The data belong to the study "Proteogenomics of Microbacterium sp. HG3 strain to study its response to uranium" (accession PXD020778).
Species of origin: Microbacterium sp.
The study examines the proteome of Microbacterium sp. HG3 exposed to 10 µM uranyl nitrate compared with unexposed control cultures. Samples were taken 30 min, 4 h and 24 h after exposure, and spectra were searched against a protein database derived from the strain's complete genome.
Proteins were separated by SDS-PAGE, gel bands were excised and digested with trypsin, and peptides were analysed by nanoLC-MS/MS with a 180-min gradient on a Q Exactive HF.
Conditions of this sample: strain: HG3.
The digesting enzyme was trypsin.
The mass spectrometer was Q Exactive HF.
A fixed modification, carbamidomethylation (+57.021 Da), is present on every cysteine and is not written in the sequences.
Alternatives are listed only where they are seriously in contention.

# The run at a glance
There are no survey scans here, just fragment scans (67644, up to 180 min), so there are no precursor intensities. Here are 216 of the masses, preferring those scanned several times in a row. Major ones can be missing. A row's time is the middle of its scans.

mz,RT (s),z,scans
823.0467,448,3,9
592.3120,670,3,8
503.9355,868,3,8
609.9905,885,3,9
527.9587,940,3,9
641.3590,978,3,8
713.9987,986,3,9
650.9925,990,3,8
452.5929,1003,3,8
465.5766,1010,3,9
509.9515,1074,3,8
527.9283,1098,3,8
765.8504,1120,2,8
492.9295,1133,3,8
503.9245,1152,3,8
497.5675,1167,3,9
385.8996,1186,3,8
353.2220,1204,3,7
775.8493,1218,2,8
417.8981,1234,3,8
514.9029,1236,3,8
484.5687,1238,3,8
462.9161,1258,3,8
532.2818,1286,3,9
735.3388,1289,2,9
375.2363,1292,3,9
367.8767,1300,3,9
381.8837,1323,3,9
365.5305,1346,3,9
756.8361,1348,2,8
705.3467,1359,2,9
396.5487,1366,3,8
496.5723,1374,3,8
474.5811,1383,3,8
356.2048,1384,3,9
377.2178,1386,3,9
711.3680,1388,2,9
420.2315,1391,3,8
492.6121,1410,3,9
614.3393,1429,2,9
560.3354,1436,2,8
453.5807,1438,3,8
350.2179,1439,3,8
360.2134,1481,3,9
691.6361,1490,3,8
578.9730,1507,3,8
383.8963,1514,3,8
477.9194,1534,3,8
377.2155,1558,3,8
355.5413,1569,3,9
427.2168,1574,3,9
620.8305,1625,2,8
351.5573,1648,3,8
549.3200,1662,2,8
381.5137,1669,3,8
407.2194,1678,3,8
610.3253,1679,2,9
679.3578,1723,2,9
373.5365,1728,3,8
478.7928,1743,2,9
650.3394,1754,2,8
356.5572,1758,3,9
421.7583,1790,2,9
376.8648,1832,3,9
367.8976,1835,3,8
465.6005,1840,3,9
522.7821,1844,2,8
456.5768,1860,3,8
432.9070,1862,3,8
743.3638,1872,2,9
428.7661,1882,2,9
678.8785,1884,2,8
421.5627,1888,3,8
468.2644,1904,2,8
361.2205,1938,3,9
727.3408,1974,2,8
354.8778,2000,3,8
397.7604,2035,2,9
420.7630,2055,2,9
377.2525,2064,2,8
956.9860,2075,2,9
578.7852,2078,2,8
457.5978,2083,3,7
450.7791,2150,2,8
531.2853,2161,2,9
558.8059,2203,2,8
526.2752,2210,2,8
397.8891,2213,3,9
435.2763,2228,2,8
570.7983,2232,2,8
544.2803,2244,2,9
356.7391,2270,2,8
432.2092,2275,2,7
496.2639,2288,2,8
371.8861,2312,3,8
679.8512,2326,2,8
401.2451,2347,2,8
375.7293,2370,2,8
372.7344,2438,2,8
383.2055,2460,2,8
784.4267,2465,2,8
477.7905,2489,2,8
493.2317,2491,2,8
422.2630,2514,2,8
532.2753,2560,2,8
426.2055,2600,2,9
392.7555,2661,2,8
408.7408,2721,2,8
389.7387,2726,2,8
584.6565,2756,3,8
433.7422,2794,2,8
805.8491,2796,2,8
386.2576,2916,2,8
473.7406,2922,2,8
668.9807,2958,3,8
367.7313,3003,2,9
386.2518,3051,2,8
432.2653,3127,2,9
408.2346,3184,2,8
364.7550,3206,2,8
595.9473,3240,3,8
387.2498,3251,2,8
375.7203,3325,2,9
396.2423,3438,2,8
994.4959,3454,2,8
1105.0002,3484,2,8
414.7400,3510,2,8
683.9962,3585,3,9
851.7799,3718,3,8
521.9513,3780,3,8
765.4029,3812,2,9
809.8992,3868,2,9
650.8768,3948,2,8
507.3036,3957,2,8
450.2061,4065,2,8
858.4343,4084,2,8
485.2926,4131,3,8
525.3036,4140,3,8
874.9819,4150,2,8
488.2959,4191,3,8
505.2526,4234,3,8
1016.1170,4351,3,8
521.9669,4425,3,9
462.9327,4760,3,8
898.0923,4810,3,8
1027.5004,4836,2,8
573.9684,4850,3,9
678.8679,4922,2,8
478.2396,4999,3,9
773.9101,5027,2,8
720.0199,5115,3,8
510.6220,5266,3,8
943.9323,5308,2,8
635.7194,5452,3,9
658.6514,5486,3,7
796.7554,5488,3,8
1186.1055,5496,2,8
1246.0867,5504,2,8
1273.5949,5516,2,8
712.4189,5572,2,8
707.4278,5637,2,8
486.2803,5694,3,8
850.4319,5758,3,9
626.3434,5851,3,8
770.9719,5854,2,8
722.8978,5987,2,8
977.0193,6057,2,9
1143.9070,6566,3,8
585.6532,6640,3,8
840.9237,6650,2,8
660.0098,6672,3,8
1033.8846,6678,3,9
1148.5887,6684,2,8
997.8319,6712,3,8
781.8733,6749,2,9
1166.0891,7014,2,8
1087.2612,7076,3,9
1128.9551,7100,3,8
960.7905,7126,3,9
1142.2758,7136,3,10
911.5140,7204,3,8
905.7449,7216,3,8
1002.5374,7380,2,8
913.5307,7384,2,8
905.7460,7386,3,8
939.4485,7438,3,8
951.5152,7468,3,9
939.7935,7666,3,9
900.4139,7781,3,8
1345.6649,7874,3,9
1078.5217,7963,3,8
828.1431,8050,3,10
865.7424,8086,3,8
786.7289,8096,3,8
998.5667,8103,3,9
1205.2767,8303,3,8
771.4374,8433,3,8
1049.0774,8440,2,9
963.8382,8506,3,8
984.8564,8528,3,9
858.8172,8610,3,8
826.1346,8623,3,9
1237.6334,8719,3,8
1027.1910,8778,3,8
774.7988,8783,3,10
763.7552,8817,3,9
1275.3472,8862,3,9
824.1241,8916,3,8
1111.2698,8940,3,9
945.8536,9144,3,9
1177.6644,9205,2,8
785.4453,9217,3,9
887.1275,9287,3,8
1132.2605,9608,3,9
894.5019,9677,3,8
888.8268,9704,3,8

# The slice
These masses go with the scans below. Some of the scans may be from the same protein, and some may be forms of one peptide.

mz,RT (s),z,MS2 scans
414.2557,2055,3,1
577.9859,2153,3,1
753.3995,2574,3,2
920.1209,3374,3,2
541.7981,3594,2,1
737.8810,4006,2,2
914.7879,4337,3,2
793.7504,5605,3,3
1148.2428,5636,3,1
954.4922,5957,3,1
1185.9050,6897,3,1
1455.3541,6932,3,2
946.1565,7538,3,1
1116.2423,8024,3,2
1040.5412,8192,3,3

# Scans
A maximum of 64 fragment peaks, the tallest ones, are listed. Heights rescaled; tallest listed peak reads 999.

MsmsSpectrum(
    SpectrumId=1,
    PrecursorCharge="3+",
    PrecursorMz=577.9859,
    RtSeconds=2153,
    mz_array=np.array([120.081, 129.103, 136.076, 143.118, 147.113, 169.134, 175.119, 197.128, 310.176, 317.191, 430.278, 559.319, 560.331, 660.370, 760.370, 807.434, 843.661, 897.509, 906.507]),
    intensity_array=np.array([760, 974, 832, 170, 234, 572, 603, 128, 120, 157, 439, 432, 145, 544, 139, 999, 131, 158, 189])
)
Annotated peaks: y7 (807.434); immonium F (120.081); y1 (175.119); int. PV-CO (169.134); y6 (660.370); y4 (430.278); y5 (559.319); y8 (906.507); y3 (317.191); int. PV (197.128)
Possible identities: {"RKVEESPVFTELAAR": 0.98}

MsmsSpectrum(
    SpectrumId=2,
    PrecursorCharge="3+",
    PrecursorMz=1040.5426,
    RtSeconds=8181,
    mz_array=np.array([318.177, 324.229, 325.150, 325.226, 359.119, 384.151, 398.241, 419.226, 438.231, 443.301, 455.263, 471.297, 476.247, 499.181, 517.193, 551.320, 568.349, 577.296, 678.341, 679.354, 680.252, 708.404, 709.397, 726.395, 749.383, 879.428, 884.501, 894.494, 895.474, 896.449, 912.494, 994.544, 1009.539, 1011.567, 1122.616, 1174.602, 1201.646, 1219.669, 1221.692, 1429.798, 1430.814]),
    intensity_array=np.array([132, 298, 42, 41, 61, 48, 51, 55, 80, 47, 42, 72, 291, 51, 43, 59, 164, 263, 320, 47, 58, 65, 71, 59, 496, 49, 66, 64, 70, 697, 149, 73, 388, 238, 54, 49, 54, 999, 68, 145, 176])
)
Annotated peaks: y12 (1219.669); y9 (896.449); y8 (749.383); y10 (1009.539); y7 (678.341); int. LPL (324.229); y5 (476.247); y6 (577.296); b10 (1011.567); y14 iso1 (1430.814); b6 (568.349); b9 (912.494); y14 (1429.798); y3 (318.177); b5-NH3 (438.231); b10-NH3 (994.544); int. PLLF (471.297); b8-NH3 (709.397); b9-NH3 (895.474); a9 (884.501); b8-H2O (708.404); b9-H2O (894.494); int. GADD (359.119); b6-NH3 (551.320); y4 (419.226); y12-H2O (1201.646); y11 (1122.616); int. LGNL (398.241); y9-NH3 (879.428); b5 (455.263)
Possible identities: {"AVLGNLSAWVYGTGADDPLPLLFATTGTNGK": 0.99}

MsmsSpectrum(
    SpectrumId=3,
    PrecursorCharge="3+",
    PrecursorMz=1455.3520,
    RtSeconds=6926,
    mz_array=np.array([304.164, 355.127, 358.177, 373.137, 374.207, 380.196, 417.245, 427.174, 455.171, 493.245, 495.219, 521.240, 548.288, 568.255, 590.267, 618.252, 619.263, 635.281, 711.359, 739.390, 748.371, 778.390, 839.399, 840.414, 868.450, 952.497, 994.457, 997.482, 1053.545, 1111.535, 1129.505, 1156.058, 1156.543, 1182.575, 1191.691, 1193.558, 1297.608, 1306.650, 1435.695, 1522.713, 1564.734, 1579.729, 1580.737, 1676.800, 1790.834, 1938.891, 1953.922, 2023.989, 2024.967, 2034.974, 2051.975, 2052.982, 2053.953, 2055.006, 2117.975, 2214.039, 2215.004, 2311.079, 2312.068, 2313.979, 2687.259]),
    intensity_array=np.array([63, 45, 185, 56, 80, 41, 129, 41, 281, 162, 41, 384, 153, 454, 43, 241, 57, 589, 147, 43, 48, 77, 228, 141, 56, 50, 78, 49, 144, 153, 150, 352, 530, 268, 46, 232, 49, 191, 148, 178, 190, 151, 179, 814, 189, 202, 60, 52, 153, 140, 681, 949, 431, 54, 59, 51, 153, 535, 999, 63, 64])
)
Annotated peaks: y19 iso1 (2312.068); y14 (1676.800); int. PPYYN (635.281); y19 (2311.079); b5 (568.255); b18 (2053.953); int. PPYY (521.240); y19²⁺ (1156.058); b4 (455.171); y9 (1182.575); y6 (839.399); y15 (1790.834); int. PPY (358.177); y13 iso1 (1580.737); y12 (1522.713); y4 (548.288); y13 (1579.729); y5 (711.359); y8 (1053.545); y3 (417.245); int. YLP (374.207); b7 (778.390); y2 (304.164); y16 (1953.922); int. EEN (373.137); y34²⁺ (2023.989); y18 (2214.039); y7 (952.497); y10 (1297.608); int. EEN-H2O (355.127); b11²⁺ (590.267); int. PGPQD (495.219); a4 (427.174); int. PGPQ (380.196)
Possible identities: {"DAMHIPISDAQLEENP[Oxidation]YLPPYYNPGPQDETIQYMLER": 0.75, "DAMHIP[Oxidation]ISDAQLEENPYLPPYYNPGPQDETIQYMLER": 0.05, "DAM[Oxidation]HIPISDAQLEENPYLPPYYNPGPQDETIQYMLER": 0.05}
Too few site-determining ions to place the modification firmly.

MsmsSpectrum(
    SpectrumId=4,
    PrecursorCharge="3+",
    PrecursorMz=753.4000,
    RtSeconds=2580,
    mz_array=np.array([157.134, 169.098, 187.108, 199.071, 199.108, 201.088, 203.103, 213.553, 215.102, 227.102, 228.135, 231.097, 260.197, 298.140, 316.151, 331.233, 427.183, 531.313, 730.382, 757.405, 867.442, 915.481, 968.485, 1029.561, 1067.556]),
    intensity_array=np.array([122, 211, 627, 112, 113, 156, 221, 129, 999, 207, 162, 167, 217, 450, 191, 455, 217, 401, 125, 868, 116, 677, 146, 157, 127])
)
Annotated peaks: b2 (215.102); y7 (757.405); y9 (915.481); a2 (187.108); y3 (331.233); b3-H2O (298.140); y5 (531.313); int. TE-CO (203.103); y2 (260.197); b4-H2O (427.183); int. PE (227.102); b3 (316.151); int. TE (231.097); int. EA (201.088); int. TP (199.108)
Possible identities: {"VDTETDKRLTAIGTPEAEALK": 0.90}

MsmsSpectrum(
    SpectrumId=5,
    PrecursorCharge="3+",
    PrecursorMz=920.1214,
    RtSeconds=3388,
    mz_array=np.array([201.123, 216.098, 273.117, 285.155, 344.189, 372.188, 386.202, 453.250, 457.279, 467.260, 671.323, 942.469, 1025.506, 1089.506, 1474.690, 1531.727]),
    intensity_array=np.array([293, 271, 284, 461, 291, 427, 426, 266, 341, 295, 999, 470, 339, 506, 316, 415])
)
Annotated peaks: y7 (671.323); y11 (1089.506); y10 (942.469); int. QGV (285.155); int. SQGV (372.188); b4 (386.202); y17 (1531.727); y11-CH4SO (1025.506); y16 (1474.690); b5-H2O (467.260); b2 (201.123); int. SQG (273.117); int. SQ (216.098)
Possible identities: {"ISQGVVVGDGSDIGGGASIM[Oxidation]GTLSGGGTHR": 0.45, "ISQGVVVGDGSDIGGGSSIMGTLSGGGTHR": 0.10, "anything else": 0.45}
More than one sequence is compatible with the scan.

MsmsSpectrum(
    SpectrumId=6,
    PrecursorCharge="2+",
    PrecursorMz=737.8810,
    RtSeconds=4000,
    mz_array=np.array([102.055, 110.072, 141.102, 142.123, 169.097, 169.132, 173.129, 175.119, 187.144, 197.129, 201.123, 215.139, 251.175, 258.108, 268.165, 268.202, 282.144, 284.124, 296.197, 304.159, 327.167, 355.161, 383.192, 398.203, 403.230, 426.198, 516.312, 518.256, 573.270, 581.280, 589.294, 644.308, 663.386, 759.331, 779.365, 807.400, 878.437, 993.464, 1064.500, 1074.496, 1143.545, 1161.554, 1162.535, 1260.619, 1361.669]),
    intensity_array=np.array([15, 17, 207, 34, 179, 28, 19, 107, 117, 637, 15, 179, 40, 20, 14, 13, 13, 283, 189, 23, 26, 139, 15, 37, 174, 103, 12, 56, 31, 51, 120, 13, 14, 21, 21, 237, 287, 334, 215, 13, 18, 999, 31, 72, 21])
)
Annotated peaks: y11 (1161.554); b2-H2O (197.129); y9 (993.464); y8 (878.437); int. PAD (284.124); y7 (807.400); y10 (1064.500); int. PA-CO (141.102); b3-H2O (296.197); b2 (215.139); int. PA (169.097); y3 (403.230); int. PADA (355.161); y5 (589.294); a2 (187.144); y1 (175.119); int. PADAA (426.198); y12 (1260.619); y4 (518.256); y11²⁺ (581.280); int. PADAAF (573.270); y2 (304.159); y13 (1361.669); int. ADA (258.108); int. TV-CO (173.129); y11-H2O (1143.545); int. TV (201.123); int. VPAD (383.192); immonium E (102.055); int. VPA (268.165)
Possible identities: {"ITVPADAAFADVER": 0.99}

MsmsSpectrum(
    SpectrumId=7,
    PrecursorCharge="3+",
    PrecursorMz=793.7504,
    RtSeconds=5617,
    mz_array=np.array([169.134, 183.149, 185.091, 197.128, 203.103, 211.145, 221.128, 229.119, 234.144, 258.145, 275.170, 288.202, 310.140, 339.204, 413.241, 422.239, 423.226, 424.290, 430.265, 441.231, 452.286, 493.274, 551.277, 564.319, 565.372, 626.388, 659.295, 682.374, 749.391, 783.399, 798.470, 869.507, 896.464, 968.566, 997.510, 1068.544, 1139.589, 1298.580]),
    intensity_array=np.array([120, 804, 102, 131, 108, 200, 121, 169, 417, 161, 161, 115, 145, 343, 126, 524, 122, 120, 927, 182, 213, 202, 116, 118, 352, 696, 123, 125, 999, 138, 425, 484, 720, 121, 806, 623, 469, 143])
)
Annotated peaks: y4 (430.265); y6 (626.388); y9 (869.507); y8 (798.470); y2 (234.144); b2 (229.119); b12 (1298.580); y4-NH3 (413.241); b6 (659.295); y10 (968.566)
Possible identities: {"LDVSDEPANVEEIVATAPVPVSK": 0.90}

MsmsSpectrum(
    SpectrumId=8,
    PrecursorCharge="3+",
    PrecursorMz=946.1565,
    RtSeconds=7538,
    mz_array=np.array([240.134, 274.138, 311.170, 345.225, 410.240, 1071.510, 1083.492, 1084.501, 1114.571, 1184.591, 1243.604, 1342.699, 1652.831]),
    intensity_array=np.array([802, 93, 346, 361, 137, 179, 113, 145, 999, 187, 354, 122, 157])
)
Annotated peaks: y10 (1114.571); int. PAA (240.134); y3 (345.225); y11 (1243.604); int. PAAA (311.170); b11 (1184.591); b10 (1071.510); y16 (1652.831); int. PAAAV (410.240); y12 (1342.699)
Possible identities: {"EGVNASDIWVIPAAAVEPLDETVDGIR": 0.60, "anything else": 0.40}

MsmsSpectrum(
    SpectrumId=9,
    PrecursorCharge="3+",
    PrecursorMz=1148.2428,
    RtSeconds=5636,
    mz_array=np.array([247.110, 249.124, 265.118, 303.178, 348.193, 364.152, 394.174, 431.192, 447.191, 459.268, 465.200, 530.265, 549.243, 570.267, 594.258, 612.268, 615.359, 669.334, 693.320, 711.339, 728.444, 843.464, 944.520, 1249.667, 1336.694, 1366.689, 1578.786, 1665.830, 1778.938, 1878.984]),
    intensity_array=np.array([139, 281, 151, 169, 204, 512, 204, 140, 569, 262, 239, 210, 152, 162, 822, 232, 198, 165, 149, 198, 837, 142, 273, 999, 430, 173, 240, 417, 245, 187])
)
Annotated peaks: y12 (1249.667); y7 (728.444); b5-H2O (594.258); b4-H2O (447.191); b3 (364.152); y13 (1336.694); y16 (1665.830); int. TF (249.124); y9 (944.520); y4 (459.268); y17 (1778.938); y15 (1578.786); b4 (465.200); b5 (612.268); int. TFV (348.193); b6 (711.339); y6 (615.359); y26²⁺ (1366.689); y2 (303.178); int. PTGWQV (669.334); int. PTGWQ (570.267); int. YT (265.118); b6-H2O (693.320); y8 (843.464); int. YT-H2O (247.110)
Possible identities: {"AEYTFVVDAPTGWQVLSNQSPAHTDLGVGVQR": 0.90}

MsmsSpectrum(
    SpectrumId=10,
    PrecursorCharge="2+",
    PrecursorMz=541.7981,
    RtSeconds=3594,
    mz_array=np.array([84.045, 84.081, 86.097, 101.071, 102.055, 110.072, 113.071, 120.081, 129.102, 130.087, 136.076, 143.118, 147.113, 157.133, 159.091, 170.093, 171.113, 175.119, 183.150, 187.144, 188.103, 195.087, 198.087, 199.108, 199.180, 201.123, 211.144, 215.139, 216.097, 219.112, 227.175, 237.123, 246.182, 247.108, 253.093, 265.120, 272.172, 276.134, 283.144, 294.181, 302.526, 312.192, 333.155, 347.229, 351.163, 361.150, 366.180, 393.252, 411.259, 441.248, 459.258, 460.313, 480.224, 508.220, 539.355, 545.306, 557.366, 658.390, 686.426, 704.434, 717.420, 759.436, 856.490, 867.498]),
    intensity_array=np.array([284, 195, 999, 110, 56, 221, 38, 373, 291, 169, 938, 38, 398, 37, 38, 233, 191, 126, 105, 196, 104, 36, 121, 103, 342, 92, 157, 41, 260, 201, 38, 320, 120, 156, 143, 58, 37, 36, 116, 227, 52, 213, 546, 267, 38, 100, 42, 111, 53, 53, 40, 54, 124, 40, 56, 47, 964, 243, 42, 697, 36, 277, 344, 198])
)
Annotated peaks: immonium L/I (86.097); y5 (557.366); immonium Y (136.076); y6 (704.434); y1 (147.113); immonium F (120.081); int. TY-CO (237.123); y1-H2O (129.102); y3 (347.229); b3 (216.097); int. PLT-H2O (294.181); int. PLT (312.192); y7 (867.498); int. LT-CO (187.144); immonium K-NH3 (84.081); y1-NH3 (130.087); int. PL (211.144); int. TY-H2O (247.108); b3-H2O (198.087); y2 (246.182); int. PL-CO (183.150); a3 (188.103); b4-H2O (361.150); int. TV (201.123); int. TY (265.120); y5-H2O (539.355); y4 (460.313); int. PLTV (411.259); y6-H2O (686.426); int. LT (215.139); b5-H2O (508.220); int. FPLT (459.258)
Possible identities: {"GGTYFPLTVK": 0.99}

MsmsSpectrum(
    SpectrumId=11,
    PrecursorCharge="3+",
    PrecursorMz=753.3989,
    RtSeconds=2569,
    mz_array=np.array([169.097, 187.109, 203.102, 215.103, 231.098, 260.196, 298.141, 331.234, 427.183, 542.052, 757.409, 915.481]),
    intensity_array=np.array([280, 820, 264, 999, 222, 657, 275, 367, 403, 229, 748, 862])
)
Same precursor as scan 4 and at about the same time. Recurring here: that scan's b2, y2, y3, y7 and y9.
Annotated peaks: b2 (215.103); y9 (915.481); a2 (187.109); y7 (757.409); y2 (260.196); b4-H2O (427.183); y3 (331.234); b3-H2O (298.141); int. TE-CO (203.102); int. TE (231.098)
Possible identities: {"VDTETDKRLTAIGTPEAEALK": 0.90}

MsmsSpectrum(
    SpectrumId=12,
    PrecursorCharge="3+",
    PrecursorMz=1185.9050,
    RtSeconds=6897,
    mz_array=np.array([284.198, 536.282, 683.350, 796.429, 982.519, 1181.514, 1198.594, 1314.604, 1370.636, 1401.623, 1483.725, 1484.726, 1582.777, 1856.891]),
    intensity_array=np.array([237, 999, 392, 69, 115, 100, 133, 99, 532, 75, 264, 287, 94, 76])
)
Annotated peaks: y4 (536.282); y11 (1370.636); y5 (683.350); y12 iso1 (1484.726); y12 (1483.725); b3 (284.198); y9 (1198.594); y7 (982.519); y13 (1582.777); y6 (796.429)
Possible identities: {"LAVYPSSHGQEACQVAAAMVLGDTDWLFPTYR at M+2": 0.85, "anything else": 0.15}

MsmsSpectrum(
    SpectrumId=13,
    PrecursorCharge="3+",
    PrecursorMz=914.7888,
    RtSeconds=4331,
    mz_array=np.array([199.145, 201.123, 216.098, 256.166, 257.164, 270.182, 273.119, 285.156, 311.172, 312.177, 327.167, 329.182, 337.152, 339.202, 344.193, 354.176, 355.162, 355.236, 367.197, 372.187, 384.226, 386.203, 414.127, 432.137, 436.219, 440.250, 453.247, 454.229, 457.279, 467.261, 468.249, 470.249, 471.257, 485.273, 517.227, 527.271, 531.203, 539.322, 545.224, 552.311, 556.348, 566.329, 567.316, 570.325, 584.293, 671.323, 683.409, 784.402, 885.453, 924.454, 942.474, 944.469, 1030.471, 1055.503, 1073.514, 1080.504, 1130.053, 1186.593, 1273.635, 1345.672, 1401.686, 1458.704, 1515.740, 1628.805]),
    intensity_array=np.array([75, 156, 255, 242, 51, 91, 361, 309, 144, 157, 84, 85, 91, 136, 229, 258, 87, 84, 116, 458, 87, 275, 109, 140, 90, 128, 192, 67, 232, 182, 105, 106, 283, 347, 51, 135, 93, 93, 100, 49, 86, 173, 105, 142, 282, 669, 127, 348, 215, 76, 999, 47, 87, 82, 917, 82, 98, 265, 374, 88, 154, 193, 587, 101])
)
Annotated peaks: y10 (942.474); y11 (1073.514); y7 (671.323); y17 (1515.740); int. SQGV (372.187); y13 (1273.635); int. SQG (273.119); y8 (784.402); b5 (485.273); int. QGV (285.156); y6 (584.293); b4 (386.203); y12 (1186.593); int. SQ (216.098); int. GVV (256.166); a5 (457.279); y9 (885.453); y16 (1458.704); b5-H2O (467.261); b6-H2O (566.329); y2 (312.177); b2 (201.123); y15 (1401.686); b3-H2O (311.172); y5 (527.271); b7 (683.409); y4 (470.249); b6-NH3 (567.316); b5-NH3 (468.249); y18 (1628.805); y23²⁺ (1030.471); int. QGVV (384.226); b3 (329.182); int. GVVV (355.236); y11-H2O (1055.503); y10-H2O (924.454); int. VV (199.145); y21²⁺ (944.469)
Possible identities: {"ISQGVVVGDGSDIGGGASIMGTLSGGGTHR": 0.99}

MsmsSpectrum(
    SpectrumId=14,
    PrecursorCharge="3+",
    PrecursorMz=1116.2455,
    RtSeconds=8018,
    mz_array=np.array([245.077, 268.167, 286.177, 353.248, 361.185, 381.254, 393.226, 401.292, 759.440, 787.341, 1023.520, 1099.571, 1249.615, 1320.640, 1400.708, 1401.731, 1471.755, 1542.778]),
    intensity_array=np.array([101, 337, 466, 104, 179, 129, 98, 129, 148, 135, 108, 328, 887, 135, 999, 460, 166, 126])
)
Annotated peaks: y13 (1400.708); b3 (286.177); b3-H2O (268.167); y10 (1099.571); y14 (1471.755); y7 (759.440); y3 (401.292); b4-H2O (381.254); y15 (1542.778); int. DE (245.077); int. HLAA (393.226)
Possible identities: {"VVSLQGAIDEWADAVHLAAPGFPQDAATDILR": 0.60, "anything else": 0.40}

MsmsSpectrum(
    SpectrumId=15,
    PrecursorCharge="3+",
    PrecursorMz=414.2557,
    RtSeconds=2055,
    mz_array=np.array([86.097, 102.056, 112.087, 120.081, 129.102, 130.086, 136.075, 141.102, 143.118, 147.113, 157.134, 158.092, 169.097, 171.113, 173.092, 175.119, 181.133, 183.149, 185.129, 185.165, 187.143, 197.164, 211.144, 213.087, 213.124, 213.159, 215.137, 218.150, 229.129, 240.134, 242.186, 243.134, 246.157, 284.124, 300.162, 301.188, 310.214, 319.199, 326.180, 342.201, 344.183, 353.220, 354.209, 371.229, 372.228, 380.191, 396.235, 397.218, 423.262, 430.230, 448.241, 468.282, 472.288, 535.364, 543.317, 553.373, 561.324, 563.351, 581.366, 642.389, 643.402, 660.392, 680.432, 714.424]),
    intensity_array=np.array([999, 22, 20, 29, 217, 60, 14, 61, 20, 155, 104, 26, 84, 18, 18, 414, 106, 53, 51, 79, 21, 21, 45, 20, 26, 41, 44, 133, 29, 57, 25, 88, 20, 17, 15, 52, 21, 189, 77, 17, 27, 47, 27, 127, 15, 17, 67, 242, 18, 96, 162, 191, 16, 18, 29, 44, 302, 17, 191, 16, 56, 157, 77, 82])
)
Annotated peaks: immonium L/I (86.097); y5 (561.324); y1-H2O (129.102); b5 (581.366); b4 (468.282); y3 (319.199); y4 (448.241); y6 (660.392); y1 (147.113); y2 (218.150); b3 (371.229); y4-H2O (430.230); int. IE (243.134); int. IV-CO (185.165); b6 (680.432); y1-NH3 (130.086); int. PI-CO (183.149); y3-H2O (301.188); b3-H2O (353.220); int. PI (211.144); a5 (553.373); int. IE-CO (215.137); int. IV (213.159); y5-H2O (543.317); int. LET (344.183); b2 (242.186); immonium E (102.056); int. PIV (310.214); int. TA (173.092); int. VLE (342.201); b5-H2O (563.351)
Possible identities: {"KIEPIVLETAK": 0.99}

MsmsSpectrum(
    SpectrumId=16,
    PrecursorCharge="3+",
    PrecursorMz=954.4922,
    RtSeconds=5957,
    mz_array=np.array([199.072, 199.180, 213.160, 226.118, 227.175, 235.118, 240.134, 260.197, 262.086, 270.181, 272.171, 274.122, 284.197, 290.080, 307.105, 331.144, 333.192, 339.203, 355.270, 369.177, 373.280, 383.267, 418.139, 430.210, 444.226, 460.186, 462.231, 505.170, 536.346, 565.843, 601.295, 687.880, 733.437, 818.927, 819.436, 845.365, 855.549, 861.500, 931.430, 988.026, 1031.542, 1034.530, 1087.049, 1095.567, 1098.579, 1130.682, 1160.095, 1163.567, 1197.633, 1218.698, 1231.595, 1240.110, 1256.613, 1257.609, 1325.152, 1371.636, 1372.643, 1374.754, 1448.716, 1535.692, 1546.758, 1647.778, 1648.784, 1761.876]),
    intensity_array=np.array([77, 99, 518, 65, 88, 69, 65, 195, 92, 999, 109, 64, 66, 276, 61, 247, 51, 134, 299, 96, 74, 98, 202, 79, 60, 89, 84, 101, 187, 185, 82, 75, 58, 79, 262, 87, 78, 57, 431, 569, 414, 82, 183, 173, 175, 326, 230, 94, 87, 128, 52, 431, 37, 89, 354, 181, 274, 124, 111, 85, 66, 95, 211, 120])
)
Annotated peaks: b3 (270.181); y16²⁺ (988.026); b2 (213.160); y20²⁺ (1240.110); y17²⁺ (1031.542); y22²⁺ (1325.152); y9 (1130.682); a4 (355.270); int. CE (290.080); int. GLC (331.144); y19²⁺ (1160.095); int. CEQ (418.139); y9²⁺ (565.843); y18-NH3²⁺ (1087.049); y18²⁺ (1095.567); int. PQL (339.203); y11 (1374.754); int. CEQS (505.170); int. LL-CO (199.180); b4 (383.267); int. CE-CO (262.086); int. GLCE (460.186); int. LL (227.175); int. PQLFD (601.295); y13²⁺ (818.927); y11²⁺ (687.880); int. IGL (284.197); int. PQ (226.118); int. LC (274.122); int. IGLC (444.226); y6 (733.437); y7 (861.500); y20-NH3²⁺ (1231.595)
Possible identities: {"VIGLCEQSPQLFDEDIRQNLLFAR": 0.99}

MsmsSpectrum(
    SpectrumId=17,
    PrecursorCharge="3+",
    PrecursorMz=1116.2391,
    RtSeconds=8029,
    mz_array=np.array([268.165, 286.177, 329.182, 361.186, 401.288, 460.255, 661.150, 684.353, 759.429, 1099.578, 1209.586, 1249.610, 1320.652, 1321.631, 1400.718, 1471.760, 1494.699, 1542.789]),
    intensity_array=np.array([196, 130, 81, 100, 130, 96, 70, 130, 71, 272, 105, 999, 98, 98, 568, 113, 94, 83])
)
Annotated peaks: y13 (1400.718); y10 (1099.578); b3-H2O (268.165); y3 (401.288); b3 (286.177); y14 (1471.760); y15 (1542.789); int. SLQ (329.182); y7 (759.429)
Possible identities: {"VVSLQGAIDEWADAVHLAAPGFPQDAATDILR": 0.60, "anything else": 0.40}

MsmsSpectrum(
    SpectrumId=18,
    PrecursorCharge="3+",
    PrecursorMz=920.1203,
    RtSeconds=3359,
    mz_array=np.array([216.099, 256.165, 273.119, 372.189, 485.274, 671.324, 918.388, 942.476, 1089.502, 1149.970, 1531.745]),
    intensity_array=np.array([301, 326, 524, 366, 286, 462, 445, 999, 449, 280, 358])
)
Annotated peaks: y10 (942.476); int. SQG (273.119); y7 (671.324); int. SQGV (372.189); y17 (1531.745); int. GVV (256.165); int. SQ (216.099); b5 (485.274)
Possible identities: {"ISQGVVVGDGSDIGGGSSIMGTLSGGGTHR": 0.35, "ISQGVVVGDGSDIGGGASIM[Oxidation]GTLSGGGTHR": 0.25, "anything else": 0.40}
More than one sequence is compatible with the scan.

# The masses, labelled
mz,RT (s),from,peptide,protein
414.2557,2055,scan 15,KIEPIVLETAK,-
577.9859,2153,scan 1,RKVEESPVFTELAAR,Putative proline/betaine transporter (A0AAJ5VD08)
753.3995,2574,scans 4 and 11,VDTETDKRLTAIGTPEAEALK,-
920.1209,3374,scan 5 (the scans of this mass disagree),ISQGVVVGDGSDIGGGASIM[Oxidation]GTLSGGGTHR (only a guess),-
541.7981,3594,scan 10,GGTYFPLTVK,-
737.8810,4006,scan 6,ITVPADAAFADVER,-
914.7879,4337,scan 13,ISQGVVVGDGSDIGGGASIMGTLSGGGTHR,-
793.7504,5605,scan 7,LDVSDEPANVEEIVATAPVPVSK,-
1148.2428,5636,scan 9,AEYTFVVDAPTGWQVLSNQSPAHTDLGVGVQR,-
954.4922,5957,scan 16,VIGLCEQSPQLFDEDIRQNLLFAR,Thiol reductant ABC exporter subunit CydC (A0A4Y4B8A7)
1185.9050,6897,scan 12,LAVYPSSHGQEACQVAAAMVLGDTDWLFPTYR at M+2,-
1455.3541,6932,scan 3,DAMHIPISDAQLEENP[Oxidation]YLPPYYNPGPQDETIQYMLER (site uncertain),-
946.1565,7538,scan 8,EGVNASDIWVIPAAAVEPLDETVDGIR (uncertain),-
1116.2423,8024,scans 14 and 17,VVSLQGAIDEWADAVHLAAPGFPQDAATDILR (uncertain),-
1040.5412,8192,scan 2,AVLGNLSAWVYGTGADDPLPLLFATTGTNGK,-